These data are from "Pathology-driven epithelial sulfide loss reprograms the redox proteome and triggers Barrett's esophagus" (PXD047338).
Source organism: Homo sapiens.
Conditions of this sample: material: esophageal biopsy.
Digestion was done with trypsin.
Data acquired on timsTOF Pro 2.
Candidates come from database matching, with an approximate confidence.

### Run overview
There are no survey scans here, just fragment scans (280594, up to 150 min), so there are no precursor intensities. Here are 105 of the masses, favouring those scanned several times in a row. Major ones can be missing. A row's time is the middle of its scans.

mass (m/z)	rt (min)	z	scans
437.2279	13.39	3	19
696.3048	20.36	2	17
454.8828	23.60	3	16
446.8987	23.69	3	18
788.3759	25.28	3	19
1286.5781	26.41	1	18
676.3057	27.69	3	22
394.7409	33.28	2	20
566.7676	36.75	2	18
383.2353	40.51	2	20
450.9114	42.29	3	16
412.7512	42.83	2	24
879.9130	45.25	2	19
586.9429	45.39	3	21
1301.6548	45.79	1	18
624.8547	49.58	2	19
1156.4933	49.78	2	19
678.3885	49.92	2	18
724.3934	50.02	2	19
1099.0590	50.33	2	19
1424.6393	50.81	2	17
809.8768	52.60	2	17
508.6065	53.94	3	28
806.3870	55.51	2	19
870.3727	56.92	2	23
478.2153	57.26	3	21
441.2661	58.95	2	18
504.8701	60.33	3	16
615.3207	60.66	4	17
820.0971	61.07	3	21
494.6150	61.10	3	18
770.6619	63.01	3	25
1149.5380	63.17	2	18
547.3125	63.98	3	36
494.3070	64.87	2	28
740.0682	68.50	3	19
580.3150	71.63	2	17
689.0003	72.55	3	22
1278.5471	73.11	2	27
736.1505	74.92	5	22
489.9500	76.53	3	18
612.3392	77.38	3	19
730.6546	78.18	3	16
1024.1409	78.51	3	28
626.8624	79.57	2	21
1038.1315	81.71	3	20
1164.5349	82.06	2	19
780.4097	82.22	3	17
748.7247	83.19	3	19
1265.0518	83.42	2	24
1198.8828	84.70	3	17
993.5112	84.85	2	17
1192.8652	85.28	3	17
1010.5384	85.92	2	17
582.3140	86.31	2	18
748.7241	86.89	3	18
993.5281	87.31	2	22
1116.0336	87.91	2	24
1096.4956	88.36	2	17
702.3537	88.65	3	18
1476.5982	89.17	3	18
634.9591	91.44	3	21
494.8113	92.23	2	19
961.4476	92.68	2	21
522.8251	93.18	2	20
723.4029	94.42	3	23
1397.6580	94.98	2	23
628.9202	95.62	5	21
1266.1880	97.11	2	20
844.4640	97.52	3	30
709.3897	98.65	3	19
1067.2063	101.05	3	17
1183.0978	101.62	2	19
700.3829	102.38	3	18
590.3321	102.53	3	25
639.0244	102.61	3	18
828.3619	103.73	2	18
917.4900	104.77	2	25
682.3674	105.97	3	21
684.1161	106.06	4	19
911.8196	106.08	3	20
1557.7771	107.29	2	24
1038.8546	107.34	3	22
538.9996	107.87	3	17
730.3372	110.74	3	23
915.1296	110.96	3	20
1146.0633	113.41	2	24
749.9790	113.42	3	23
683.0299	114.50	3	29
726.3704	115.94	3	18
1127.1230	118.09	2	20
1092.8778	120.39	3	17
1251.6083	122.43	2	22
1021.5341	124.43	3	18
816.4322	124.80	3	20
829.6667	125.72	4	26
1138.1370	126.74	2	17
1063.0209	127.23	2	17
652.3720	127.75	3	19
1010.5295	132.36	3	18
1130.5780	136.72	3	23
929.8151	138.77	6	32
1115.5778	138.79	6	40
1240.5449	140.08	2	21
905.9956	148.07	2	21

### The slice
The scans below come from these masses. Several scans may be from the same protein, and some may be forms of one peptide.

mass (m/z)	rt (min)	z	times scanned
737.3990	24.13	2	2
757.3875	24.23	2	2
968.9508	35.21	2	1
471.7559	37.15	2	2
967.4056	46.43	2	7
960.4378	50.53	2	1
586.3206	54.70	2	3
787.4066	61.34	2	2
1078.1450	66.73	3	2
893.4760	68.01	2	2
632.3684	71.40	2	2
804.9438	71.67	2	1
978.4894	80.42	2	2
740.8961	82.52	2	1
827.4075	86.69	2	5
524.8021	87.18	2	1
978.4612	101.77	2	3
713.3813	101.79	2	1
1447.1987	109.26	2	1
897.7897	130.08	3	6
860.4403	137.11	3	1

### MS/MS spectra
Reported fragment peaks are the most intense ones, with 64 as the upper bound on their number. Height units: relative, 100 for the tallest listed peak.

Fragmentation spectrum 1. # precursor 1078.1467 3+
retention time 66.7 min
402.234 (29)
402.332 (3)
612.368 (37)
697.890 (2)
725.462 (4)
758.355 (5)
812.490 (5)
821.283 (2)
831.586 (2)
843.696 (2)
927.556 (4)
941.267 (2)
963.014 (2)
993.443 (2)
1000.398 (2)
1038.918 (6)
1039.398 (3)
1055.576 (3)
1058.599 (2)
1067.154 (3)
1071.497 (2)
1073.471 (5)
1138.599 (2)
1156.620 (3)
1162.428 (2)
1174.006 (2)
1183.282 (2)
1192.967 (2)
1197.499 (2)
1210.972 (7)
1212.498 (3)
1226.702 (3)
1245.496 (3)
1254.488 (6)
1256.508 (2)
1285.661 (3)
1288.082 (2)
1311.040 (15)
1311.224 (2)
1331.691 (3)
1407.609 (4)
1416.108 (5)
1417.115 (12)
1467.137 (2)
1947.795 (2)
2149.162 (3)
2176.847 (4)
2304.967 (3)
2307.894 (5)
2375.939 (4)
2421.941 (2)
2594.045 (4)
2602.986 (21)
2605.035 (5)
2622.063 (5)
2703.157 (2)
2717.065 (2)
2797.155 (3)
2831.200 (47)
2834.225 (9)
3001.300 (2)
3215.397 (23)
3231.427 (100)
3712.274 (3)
Top hit: AEVTEEVEDGKEEDEEEETENSLPIPASK - strong, 90%
Fragment assignments: b25 at 2831.200 | y6 at 612.368 | y4 at 402.234 | b23++ at 1311.040 | b21++ at 1210.972 | b18++ at 1038.918 | b22++ at 1254.488 | y8 at 812.490 | b25++ at 1416.108 | b7 at 758.355 | y7 at 725.462 | b25-NH3++ at 1407.609 | y10 at 1055.576 | b22-H2O++ at 1245.496 | y12 at 1285.661 | y11 at 1156.620 | b17 at 1947.795 | y11-H2O at 1138.599 | y24 at 2703.157 | y26++ at 1467.137

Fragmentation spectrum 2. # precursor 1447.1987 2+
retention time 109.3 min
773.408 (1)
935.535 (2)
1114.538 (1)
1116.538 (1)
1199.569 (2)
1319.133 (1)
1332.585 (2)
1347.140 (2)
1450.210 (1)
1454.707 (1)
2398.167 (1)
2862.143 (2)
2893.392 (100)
Top hit: SLGPAAPIIDSPYGDPIDPEDAPESITR - weak, 60%
Fragment assignments: parent at 2893.392 | y26++ at 1347.140 | y7 at 773.408 | y10 at 1114.538 | b15 at 1454.707

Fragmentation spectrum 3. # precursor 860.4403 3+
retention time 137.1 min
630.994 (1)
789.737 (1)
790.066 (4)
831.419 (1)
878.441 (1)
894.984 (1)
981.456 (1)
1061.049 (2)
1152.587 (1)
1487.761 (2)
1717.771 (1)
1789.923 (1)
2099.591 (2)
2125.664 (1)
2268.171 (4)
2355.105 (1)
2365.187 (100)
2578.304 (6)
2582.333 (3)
Top hit: DVPFGFQTVTSDVNKLSSFYSLK - strong, 90%
Fragment assignments: y21 at 2365.187 | y20 at 2268.171 | y13 at 1487.761 | y19++ at 1061.049 | y16++ at 894.984 | y7 at 831.419

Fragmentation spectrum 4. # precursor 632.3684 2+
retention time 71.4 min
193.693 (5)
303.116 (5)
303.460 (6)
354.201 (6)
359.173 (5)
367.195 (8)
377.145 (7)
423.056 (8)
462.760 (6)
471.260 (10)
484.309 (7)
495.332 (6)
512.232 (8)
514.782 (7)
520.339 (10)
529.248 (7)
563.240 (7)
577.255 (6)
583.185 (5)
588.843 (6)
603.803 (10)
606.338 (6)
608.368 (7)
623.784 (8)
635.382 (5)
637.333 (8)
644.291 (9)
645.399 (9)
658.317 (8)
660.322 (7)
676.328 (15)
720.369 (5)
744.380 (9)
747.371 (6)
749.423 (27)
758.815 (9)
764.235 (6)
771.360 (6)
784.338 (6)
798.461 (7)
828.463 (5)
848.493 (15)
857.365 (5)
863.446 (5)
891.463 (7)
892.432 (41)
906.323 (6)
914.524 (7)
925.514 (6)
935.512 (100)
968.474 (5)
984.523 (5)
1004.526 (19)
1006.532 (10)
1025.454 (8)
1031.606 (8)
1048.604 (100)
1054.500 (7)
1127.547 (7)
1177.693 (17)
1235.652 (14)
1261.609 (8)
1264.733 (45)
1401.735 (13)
Top hit: SKISVNDFIIK - very strong, 99%
Fragment assignments: y9 at 1048.604 | y8 at 935.512 | y6 at 749.423 | b9 at 1004.526 | y7 at 848.493 | y4 at 520.339 | b7 at 744.380 | b8 at 891.463 | internal-NDF at 377.145 | y10++ at 588.843 | y5 at 635.382

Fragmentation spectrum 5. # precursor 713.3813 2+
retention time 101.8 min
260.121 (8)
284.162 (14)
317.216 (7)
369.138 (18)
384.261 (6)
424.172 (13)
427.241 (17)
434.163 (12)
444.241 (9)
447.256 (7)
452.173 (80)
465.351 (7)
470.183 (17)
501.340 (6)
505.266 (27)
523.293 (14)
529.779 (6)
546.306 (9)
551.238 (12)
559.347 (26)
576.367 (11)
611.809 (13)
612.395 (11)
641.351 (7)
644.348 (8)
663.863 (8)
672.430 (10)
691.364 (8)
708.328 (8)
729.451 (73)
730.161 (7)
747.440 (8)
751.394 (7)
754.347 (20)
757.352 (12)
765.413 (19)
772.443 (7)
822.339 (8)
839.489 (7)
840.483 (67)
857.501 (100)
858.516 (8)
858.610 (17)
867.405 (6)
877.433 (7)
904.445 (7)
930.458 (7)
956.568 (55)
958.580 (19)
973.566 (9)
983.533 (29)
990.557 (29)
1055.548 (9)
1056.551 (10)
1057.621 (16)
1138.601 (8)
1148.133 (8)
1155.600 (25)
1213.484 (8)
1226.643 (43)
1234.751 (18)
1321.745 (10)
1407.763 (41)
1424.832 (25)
Top hit: [Gln->pyro-Glu]-QGAETVQGLLEVAK - very strong, 99%
Fragment assignments: y8 at 857.501 | b5-H2O at 452.173 | y7 at 729.451 | y8-NH3 at 840.483 | y9 at 956.568 | y5 at 559.347 | b8 at 754.347 | b4 at 369.138 | b5 at 470.183 | y10 at 1057.621 | b6-H2O at 551.238 | y6 at 672.430 | y8-H2O at 839.489 | y3 at 317.216 | b9 at 867.405

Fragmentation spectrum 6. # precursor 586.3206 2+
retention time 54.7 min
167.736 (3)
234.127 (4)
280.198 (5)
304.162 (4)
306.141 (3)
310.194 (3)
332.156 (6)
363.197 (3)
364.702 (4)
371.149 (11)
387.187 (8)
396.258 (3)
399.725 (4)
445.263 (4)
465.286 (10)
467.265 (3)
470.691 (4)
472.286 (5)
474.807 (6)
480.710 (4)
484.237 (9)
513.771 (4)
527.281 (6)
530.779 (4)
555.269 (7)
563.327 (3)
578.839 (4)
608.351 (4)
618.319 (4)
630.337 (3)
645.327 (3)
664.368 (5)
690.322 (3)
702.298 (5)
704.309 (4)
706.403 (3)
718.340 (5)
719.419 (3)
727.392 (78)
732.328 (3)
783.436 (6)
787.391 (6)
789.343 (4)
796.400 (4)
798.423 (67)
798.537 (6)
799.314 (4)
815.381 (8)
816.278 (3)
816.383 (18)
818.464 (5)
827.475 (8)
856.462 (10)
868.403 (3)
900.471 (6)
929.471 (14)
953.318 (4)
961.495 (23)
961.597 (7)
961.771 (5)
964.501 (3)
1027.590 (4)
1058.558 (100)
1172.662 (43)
Top hit: IPYAPSGEIPK - very strong, 99%
Fragment assignments: y10 at 1058.558 | y7 at 727.392 | y8 at 798.423 | y9 at 961.495 | internal-PSGEI at 484.237 | internal-SGEI at 387.187 | b8 at 815.381 | a8 at 787.391 | internal-PYA at 332.156 | y8++ at 399.725 | y6 at 630.337

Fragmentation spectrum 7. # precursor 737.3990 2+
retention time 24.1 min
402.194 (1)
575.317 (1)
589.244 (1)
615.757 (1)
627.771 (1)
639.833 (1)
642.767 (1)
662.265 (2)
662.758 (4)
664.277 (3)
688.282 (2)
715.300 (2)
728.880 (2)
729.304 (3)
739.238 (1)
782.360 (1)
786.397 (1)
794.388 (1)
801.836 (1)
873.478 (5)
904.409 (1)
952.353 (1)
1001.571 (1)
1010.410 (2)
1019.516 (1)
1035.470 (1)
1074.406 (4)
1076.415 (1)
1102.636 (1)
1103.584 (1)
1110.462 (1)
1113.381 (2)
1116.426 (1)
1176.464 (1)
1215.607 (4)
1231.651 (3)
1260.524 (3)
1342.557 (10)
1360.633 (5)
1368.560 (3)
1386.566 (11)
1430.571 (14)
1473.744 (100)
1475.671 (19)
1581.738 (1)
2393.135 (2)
Top hit: LEETKGQINNSIK - strong, 90%
Fragment assignments: y8 at 873.478 | y11 at 1231.651 | parent-NH3++ at 728.880 | b7 at 786.397 | y5 at 575.317 | y10 at 1102.636 | y9 at 1001.571

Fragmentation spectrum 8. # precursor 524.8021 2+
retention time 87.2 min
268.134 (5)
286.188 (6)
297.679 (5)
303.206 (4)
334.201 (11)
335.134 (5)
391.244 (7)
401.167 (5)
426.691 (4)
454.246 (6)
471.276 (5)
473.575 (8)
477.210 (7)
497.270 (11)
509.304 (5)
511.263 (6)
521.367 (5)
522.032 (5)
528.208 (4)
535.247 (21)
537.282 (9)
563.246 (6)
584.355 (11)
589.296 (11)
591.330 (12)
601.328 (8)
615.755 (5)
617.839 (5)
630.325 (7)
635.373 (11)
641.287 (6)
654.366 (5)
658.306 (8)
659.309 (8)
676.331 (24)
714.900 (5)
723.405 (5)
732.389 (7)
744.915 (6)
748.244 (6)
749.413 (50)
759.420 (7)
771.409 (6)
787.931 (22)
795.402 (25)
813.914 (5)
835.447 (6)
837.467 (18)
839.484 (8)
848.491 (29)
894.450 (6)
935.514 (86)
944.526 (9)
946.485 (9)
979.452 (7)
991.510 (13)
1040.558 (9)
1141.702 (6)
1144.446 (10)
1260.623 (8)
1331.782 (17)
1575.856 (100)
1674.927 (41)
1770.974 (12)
Compared with scan 4, the neutral mass is about 215.13 Da lighter. The peaks in common include that scan's y5, y6, y7 and y8. Shifted by that mass: scan 4's b8 to 676.331 (b6 here).
Top hit: ISVNDFIIK - very strong, 99%
Fragment assignments: y8 at 935.514 | y6 at 749.413 | y7 at 848.491 | b6 at 676.331 | y5 at 635.373 | b6-NH3 at 659.309 | b6-H2O at 658.306 | y6-NH3 at 732.389 | b7-H2O at 771.409

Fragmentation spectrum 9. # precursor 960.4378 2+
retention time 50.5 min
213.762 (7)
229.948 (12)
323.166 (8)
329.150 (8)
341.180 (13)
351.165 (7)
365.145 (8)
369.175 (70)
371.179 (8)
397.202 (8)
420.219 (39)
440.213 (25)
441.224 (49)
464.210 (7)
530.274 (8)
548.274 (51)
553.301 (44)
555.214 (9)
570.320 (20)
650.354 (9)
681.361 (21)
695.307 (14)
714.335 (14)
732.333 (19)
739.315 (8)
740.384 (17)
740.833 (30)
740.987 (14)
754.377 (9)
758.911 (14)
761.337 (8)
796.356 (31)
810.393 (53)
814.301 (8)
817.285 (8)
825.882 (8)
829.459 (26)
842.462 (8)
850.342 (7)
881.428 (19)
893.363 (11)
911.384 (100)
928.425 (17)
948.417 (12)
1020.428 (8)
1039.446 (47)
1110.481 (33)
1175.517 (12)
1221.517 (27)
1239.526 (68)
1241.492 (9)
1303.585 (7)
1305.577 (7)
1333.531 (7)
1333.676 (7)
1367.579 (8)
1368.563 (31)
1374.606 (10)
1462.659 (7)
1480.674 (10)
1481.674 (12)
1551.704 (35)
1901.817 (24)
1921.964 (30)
Top hit: [Gln->pyro-Glu]-QGTVALQEAQDTM[Oxidation]QGTSR - very strong, 99%
Fragment assignments: y8 at 911.384 | b4 at 369.175 | y11 at 1239.526 | b8 at 810.393 | y5 at 548.274 | y9 at 1039.446 | b6 at 553.301 | y4 at 420.219 | y14 at 1551.704 | y10 at 1110.481 | y7 at 796.356 | y13++ at 740.833 | y11-H2O at 1221.517 | b5 at 440.213 | b7 at 681.361 | b9 at 881.428 | y13-NH3++ at 732.333 | y6 at 695.307 | a4 at 341.180 | y11-CH4SO at 1175.517 | y13 13C at 1481.674 | y8-H2O at 893.363 | y13 at 1480.674 | y15++ at 825.882 | y12 at 1367.579 | y5-H2O at 530.274 | b4-H2O at 351.165 | y13-H2O at 1462.659 | y12-CH4SO at 1303.585

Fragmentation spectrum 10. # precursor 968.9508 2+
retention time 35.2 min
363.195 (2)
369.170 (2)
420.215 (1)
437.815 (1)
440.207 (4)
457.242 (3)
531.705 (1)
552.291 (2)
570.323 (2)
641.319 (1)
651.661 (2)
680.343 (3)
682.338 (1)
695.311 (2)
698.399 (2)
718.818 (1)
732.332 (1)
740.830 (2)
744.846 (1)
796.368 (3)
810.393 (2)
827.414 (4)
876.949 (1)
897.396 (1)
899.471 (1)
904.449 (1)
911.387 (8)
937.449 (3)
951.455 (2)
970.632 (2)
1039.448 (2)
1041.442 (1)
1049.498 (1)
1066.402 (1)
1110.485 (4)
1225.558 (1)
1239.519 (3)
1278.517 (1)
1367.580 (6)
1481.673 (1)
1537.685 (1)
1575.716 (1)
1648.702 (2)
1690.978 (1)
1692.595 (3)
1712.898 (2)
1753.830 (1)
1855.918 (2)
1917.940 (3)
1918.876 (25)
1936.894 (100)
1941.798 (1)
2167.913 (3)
Against scan 9, this peptide measures about 17.03 Da heavier. Shared peaks include scan 9's y6, y7, y8, y9, y10, y11, y12 and y13++. Moved by the same mass: scan 9's b5 to 457.242, b6 to 570.323, b8 to 827.414.
Top hit: QGTVALQEAQDTM[Oxidation]QGTSR - very strong, 99%
Fragment assignments: parent at 1936.894 | y8 at 911.387 | y12 at 1367.580 | b5-NH3 at 440.207 | b8 at 827.414 | y10 at 1110.485 | b5 at 457.242 | y11 at 1239.519 | y7 at 796.368 | y9 at 1039.448 | b6 at 570.323 | y13++ at 740.830 | y6 at 695.311 | y3 at 363.195 | b8-NH3 at 810.393 | b4-NH3 at 369.170 | y13-NH3++ at 732.332 | b12-NH3 at 1225.558 | y4 at 420.215

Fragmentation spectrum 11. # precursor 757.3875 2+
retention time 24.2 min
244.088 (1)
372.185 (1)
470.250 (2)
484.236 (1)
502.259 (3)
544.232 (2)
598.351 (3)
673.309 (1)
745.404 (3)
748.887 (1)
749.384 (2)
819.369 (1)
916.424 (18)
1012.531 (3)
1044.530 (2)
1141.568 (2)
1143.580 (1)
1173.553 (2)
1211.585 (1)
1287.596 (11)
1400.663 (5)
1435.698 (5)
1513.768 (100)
Top hit: ILNEKPTTDEPEK - very strong, 99%
Fragment assignments: parent at 1513.768 | y8 at 916.424 | y11 at 1287.596 | y12 at 1400.663 | y4 at 502.259 | b5 at 598.351 | b9 at 1012.531 | y9 at 1044.530 | y10 at 1173.553 | b10 at 1141.568 | parent-NH3++ 13C at 749.384 | y4-H2O at 484.236 | parent-NH3++ at 748.887 | y7 at 819.369 | internal-NEK at 372.185

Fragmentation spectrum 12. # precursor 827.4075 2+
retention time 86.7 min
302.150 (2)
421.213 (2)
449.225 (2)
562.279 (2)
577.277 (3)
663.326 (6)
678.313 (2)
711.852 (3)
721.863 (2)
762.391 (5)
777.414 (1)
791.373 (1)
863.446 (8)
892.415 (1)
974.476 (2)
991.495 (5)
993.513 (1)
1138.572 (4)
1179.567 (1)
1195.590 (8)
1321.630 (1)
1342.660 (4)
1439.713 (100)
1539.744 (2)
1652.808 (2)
Top hit: DVPFGFQTVTSDVNK - very strong, 99%
Fragment assignments: y13 at 1439.713 | y11 at 1195.590 | y8 at 863.446 | y7 at 762.391 | b9 at 991.495 | y10 at 1138.572 | y12 at 1342.660 | y13-NH3++ at 711.852 | internal-PFGFQ at 577.277 | b9-NH3 at 974.476 | internal-PFG at 302.150 | y5 at 562.279 | b11 at 1179.567 | b7 at 791.373 | b8 at 892.415

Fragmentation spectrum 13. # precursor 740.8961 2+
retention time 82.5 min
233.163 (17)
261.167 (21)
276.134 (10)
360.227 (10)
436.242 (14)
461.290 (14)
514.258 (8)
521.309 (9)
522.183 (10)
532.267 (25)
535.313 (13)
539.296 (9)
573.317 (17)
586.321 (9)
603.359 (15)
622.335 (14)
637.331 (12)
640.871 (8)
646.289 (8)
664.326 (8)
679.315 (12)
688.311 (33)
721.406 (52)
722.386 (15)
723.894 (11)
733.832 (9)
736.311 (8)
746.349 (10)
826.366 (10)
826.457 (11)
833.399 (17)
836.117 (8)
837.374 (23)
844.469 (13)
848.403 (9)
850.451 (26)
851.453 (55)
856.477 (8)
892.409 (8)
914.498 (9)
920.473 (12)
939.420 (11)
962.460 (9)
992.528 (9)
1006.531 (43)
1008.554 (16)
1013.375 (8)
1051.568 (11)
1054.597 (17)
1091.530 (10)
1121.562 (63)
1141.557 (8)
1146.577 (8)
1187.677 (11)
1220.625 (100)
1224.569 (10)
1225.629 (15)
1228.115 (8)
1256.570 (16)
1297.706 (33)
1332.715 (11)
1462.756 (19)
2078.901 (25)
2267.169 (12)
Top hit: FIVDGVEVSVTTSK - very strong, 99%
Fragment assignments: y12 at 1220.625 | y11 at 1121.562 | y7 at 721.406 | y10 at 1006.531 | y8 at 850.451 | b5 at 532.267 | a2 at 233.163 | y4 at 436.242 | y6 at 622.335 | y5 at 535.313 | b3 at 360.227 | b5-H2O at 514.258

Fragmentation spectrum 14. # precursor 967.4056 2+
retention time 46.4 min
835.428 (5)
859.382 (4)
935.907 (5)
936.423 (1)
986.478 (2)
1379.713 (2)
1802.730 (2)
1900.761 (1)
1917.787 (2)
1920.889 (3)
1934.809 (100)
Top hit: HIFSEDTSDFSGM[Oxidation]SETK - weak, 60%
Fragment assignments: none made

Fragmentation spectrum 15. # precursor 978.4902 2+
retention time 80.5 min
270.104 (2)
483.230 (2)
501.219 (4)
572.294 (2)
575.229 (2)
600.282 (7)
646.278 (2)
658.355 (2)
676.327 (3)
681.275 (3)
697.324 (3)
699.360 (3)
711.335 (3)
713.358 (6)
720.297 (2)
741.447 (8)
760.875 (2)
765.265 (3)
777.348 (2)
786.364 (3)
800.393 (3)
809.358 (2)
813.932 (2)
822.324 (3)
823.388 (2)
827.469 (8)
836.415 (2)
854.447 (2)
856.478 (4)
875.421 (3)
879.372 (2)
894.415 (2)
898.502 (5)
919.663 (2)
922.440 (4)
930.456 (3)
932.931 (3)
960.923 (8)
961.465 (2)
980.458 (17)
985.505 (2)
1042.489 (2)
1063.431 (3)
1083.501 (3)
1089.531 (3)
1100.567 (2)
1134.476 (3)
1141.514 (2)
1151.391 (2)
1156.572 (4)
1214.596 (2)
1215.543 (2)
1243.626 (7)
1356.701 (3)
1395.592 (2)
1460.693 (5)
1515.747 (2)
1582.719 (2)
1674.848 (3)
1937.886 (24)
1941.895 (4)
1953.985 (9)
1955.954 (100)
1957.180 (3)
Top hit: WGQEVISGNEDPEGVVLK - strong, 90%
Fragment assignments: y7 at 741.447 | b5 at 600.282 | y12 at 1243.626 | b6 at 713.358 | y11 at 1156.572 | y8 at 856.478 | b4 at 501.219 | y13 at 1356.701 | b7 at 800.393 | y9 at 985.505 | b11 at 1215.543

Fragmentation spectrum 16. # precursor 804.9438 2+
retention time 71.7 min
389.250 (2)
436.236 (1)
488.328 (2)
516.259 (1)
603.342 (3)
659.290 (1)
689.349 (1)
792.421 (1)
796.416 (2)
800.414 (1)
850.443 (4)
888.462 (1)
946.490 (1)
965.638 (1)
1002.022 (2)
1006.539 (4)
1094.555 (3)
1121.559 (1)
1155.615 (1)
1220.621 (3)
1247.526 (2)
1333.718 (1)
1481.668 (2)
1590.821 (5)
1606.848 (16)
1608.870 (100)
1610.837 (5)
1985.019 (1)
Against scan 13, this peptide measures about 128.10 Da heavier. The peaks in common include that scan's y4, y8, y10, y11 and y12. Shifted by that mass: scan 13's b3 to 488.328 (b4 here).
Top hit: KFIVDGVEVSVTTSK - strong, 90%
Fragment assignments: parent at 1608.870 | y8 at 850.443 | y10 at 1006.539 | b5 at 603.342 | y12 at 1220.621 | parent-NH3++ at 796.416 | b3 at 389.250 | b4 at 488.328 | b11-H2O at 1155.615 | y11 at 1121.559 | y13 at 1333.718 | b8 at 888.462 | y4 at 436.236

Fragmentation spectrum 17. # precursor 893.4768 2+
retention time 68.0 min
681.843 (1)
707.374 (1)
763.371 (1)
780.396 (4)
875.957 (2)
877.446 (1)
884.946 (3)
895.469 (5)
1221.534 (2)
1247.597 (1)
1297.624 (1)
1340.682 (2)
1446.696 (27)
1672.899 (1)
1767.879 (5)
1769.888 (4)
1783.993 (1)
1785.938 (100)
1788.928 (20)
Top hit: ILLPKDVEDESTGLEK - strong, 90%
Fragment assignments: parent at 1785.938 | y13 at 1446.696 | y14++ at 780.396 | parent-NH3++ at 884.946 | y11 at 1221.534 | b12 at 1340.682 | y7 at 763.371

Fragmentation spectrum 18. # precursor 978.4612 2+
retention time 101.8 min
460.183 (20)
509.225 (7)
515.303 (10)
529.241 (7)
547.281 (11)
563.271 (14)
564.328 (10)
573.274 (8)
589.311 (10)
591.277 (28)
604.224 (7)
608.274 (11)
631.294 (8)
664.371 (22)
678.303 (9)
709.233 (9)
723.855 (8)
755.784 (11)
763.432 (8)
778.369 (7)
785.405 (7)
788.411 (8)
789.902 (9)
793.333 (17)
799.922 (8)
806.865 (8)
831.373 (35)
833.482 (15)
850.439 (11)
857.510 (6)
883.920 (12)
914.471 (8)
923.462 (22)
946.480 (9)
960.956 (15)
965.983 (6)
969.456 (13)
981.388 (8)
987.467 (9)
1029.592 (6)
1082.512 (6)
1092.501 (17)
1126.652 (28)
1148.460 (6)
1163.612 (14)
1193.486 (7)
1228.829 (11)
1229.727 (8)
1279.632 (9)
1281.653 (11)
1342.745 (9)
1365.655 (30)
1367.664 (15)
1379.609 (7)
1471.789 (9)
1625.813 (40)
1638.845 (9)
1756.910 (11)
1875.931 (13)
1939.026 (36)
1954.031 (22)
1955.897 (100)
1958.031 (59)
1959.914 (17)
Top hit: DGGTFISDADDVVSAM[Oxidation]IVK - strong, 90%
Fragment assignments: y15 at 1625.813 | y13 at 1365.655 | b6 at 591.277 | y6 at 664.371 | b5-H2O at 460.183 | b8 at 793.333 | y11 at 1163.612 | parent-H2O++ at 969.456 | y17-NH3++ at 883.920 | b7 at 678.303 | b6-H2O at 573.274 | y7 at 763.432 | y12-NH3++ at 631.294 | b12 at 1193.486 | b14 at 1379.609

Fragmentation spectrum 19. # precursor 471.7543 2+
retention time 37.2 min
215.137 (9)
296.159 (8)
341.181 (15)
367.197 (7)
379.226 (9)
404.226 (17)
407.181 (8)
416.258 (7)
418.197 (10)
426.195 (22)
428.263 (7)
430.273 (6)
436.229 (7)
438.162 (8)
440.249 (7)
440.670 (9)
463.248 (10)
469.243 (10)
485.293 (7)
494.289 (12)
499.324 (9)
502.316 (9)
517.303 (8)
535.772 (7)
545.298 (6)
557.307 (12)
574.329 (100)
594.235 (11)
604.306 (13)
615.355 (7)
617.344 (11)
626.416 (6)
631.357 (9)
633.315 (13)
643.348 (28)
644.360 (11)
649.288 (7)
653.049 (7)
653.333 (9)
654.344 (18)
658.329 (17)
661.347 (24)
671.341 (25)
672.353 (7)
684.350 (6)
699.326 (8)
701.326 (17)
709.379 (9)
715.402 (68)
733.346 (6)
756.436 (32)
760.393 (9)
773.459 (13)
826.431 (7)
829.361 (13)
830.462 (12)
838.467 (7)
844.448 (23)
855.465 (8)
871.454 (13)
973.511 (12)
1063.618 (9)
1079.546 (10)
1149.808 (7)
Top hit: ADLS[Dehydrated]GITGAR - moderate, 80%; alternatively AD[Dehydrated]LSGITGAR - very weak, 5%
Fragment assignments for the first candidate: y6 at 574.329 | y8 at 756.436 | y7 at 643.348 | b5 at 426.195 | y4 at 404.226 | internal-S[Dehydrated]GIT at 341.181 | y9 at 871.454 | y6-NH3 at 557.307 | parent-NH3++ at 463.248 | y5 at 517.303 | y9++ at 436.229

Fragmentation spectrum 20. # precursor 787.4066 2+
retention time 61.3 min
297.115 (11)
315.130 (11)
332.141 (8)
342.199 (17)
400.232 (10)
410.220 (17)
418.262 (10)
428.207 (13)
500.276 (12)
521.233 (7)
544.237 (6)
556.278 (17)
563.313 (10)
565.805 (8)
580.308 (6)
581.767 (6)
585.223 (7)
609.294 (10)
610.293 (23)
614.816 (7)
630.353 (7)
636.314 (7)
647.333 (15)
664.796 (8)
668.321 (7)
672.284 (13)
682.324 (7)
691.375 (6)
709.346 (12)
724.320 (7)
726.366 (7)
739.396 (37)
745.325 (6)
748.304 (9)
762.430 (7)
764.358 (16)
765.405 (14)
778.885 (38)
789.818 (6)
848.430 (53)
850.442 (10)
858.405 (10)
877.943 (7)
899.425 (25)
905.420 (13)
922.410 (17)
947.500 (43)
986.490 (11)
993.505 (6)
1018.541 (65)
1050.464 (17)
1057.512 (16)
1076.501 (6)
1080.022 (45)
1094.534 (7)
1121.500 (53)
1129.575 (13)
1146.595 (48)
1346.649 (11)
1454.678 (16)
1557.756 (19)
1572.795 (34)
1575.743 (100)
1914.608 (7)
Top hit: EANIQAVDSEVGLTK - strong, 90%
Fragment assignments: y10 at 1018.541 | y8 at 848.430 | y11 at 1146.595 | y9 at 947.500 | parent-NH3++ at 778.885 | b6-NH3 at 610.293 | b5 at 556.278 | y11-NH3 at 1129.575 | b4 at 428.207 | b7-NH3 at 709.346 | b3 at 315.130 | b3-H2O at 297.115 | y4 at 418.262 | b6-H2O at 609.294 | y12++ at 630.353 | b7 at 726.366
Apparently also in the isolation window: LDLIAQQM[Oxidation]M[Oxidation]PEVR/2 at m/z 788.39, with b3 at 342.199 | y7 at 922.410 | y8 at 1050.464 | b9 at 1076.501 | y9 at 1121.500

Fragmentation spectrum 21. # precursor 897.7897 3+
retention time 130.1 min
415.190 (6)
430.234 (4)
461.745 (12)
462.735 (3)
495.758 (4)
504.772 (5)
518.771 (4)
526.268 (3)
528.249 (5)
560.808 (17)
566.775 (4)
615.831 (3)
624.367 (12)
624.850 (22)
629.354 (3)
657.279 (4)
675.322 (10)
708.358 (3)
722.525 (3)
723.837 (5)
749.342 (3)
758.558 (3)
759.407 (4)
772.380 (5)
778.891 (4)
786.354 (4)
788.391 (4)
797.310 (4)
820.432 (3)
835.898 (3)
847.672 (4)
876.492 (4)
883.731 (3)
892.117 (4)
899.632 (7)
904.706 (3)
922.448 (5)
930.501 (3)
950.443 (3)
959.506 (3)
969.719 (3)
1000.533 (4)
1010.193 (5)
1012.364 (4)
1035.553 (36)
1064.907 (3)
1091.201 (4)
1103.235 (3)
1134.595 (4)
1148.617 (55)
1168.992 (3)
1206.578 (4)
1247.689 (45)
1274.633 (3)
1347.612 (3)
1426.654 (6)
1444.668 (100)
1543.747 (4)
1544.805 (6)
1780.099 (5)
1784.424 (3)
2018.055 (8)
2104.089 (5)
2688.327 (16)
Top hit: FNRPFLM[Oxidation]IIVPTDTQNIFFM[Oxidation]SK - strong, 90%
Fragment assignments: y12 at 1444.668 | b9 at 1148.617 | b10 at 1247.689 | b8 at 1035.553 | y5 at 675.322 | y12-H2O at 1426.654 | b7 at 922.448 | y4 at 528.249 | y13++ at 772.380 | parent-NH3+++ at 892.117 | internal-PTDTQN at 657.279 | y13 at 1543.747 | y6 at 788.391 | b17-NH3++ at 1000.533 | b10-NH3++ at 615.831 | y11 at 1347.612 | y16-NH3++ at 950.443

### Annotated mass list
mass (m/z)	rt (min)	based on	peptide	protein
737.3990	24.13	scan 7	LEETKGQINNSIK	SERPINB5
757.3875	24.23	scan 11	ILNEKPTTDEPEK	SLK
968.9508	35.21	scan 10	QGTVALQEAQDTM[Oxidation]QGTSR	LAMB3
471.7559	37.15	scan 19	ADLS[Dehydrated]GITGAR (site uncertain)	SERPINA3
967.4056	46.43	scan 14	HIFSEDTSDFSGM[Oxidation]SETK (uncertain)	SERPINB5, if the peptide is right
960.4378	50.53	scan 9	[Gln->pyro-Glu]-QGTVALQEAQDTM[Oxidation]QGTSR	LAMB3
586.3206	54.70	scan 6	IPYAPSGEIPK	UGDH
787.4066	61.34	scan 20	EANIQAVDSEVGLTK	SLK
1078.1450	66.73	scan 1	AEVTEEVEDGKEEDEEEETENSLPIPASK	SLK
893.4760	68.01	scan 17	ILLPKDVEDESTGLEK	SERPINB5
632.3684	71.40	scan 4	SKISVNDFIIK	DLAT
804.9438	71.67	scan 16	KFIVDGVEVSVTTSK	SLK
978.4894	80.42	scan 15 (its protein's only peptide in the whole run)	WGQEVISGNEDPEGVVLK	DDR1 (rests on one peptide)
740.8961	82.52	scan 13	FIVDGVEVSVTTSK	SLK
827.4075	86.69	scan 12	DVPFGFQTVTSDVNK	SERPINB5
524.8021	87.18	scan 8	ISVNDFIIK	DLAT
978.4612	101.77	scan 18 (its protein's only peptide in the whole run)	DGGTFISDADDVVSAM[Oxidation]IVK	IWS1 (rests on one peptide)
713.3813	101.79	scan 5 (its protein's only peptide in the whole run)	[Gln->pyro-Glu]-QGAETVQGLLEVAK	ENTPD5 (rests on one peptide)
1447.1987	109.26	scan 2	SLGPAAPIIDSPYGDPIDPEDAPESITR (uncertain)	CSTF2T, if the peptide is right
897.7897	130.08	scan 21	FNRPFLM[Oxidation]IIVPTDTQNIFFM[Oxidation]SK	SERPINA3
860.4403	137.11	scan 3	DVPFGFQTVTSDVNKLSSFYSLK	SERPINB5

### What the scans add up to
- Scans 1, 11, 13, 16 and 20: 5 peptides of STE20-like serine/threonine-protein kinase (SLK, Q9H2G2). These scans cover residues 309-337, 380-392, 510-524 and 797-811 of its 1235 residues.
- Scans 3, 7, 12 and 17: 4 peptides of Serpin B5 (SERPINB5, P36952). These scans cover residues 65-87, 125-137 and 230-245 of its 375 residues. Scan 14 may belong here too.
- Scans 4 and 8: 2 peptides of Dihydrolipoyllysine-residue acetyltransferase component of pyruvate dehydrogenase complex, mitochondrial (DLAT, P10515). These scans cover residues 472-482 of its 647 residues.
- Scans 19 and 21: 2 peptides of Alpha-1-antichymotrypsin (SERPINA3, P01011). These scans cover residues 341-350 and 395-416 of its 423 residues.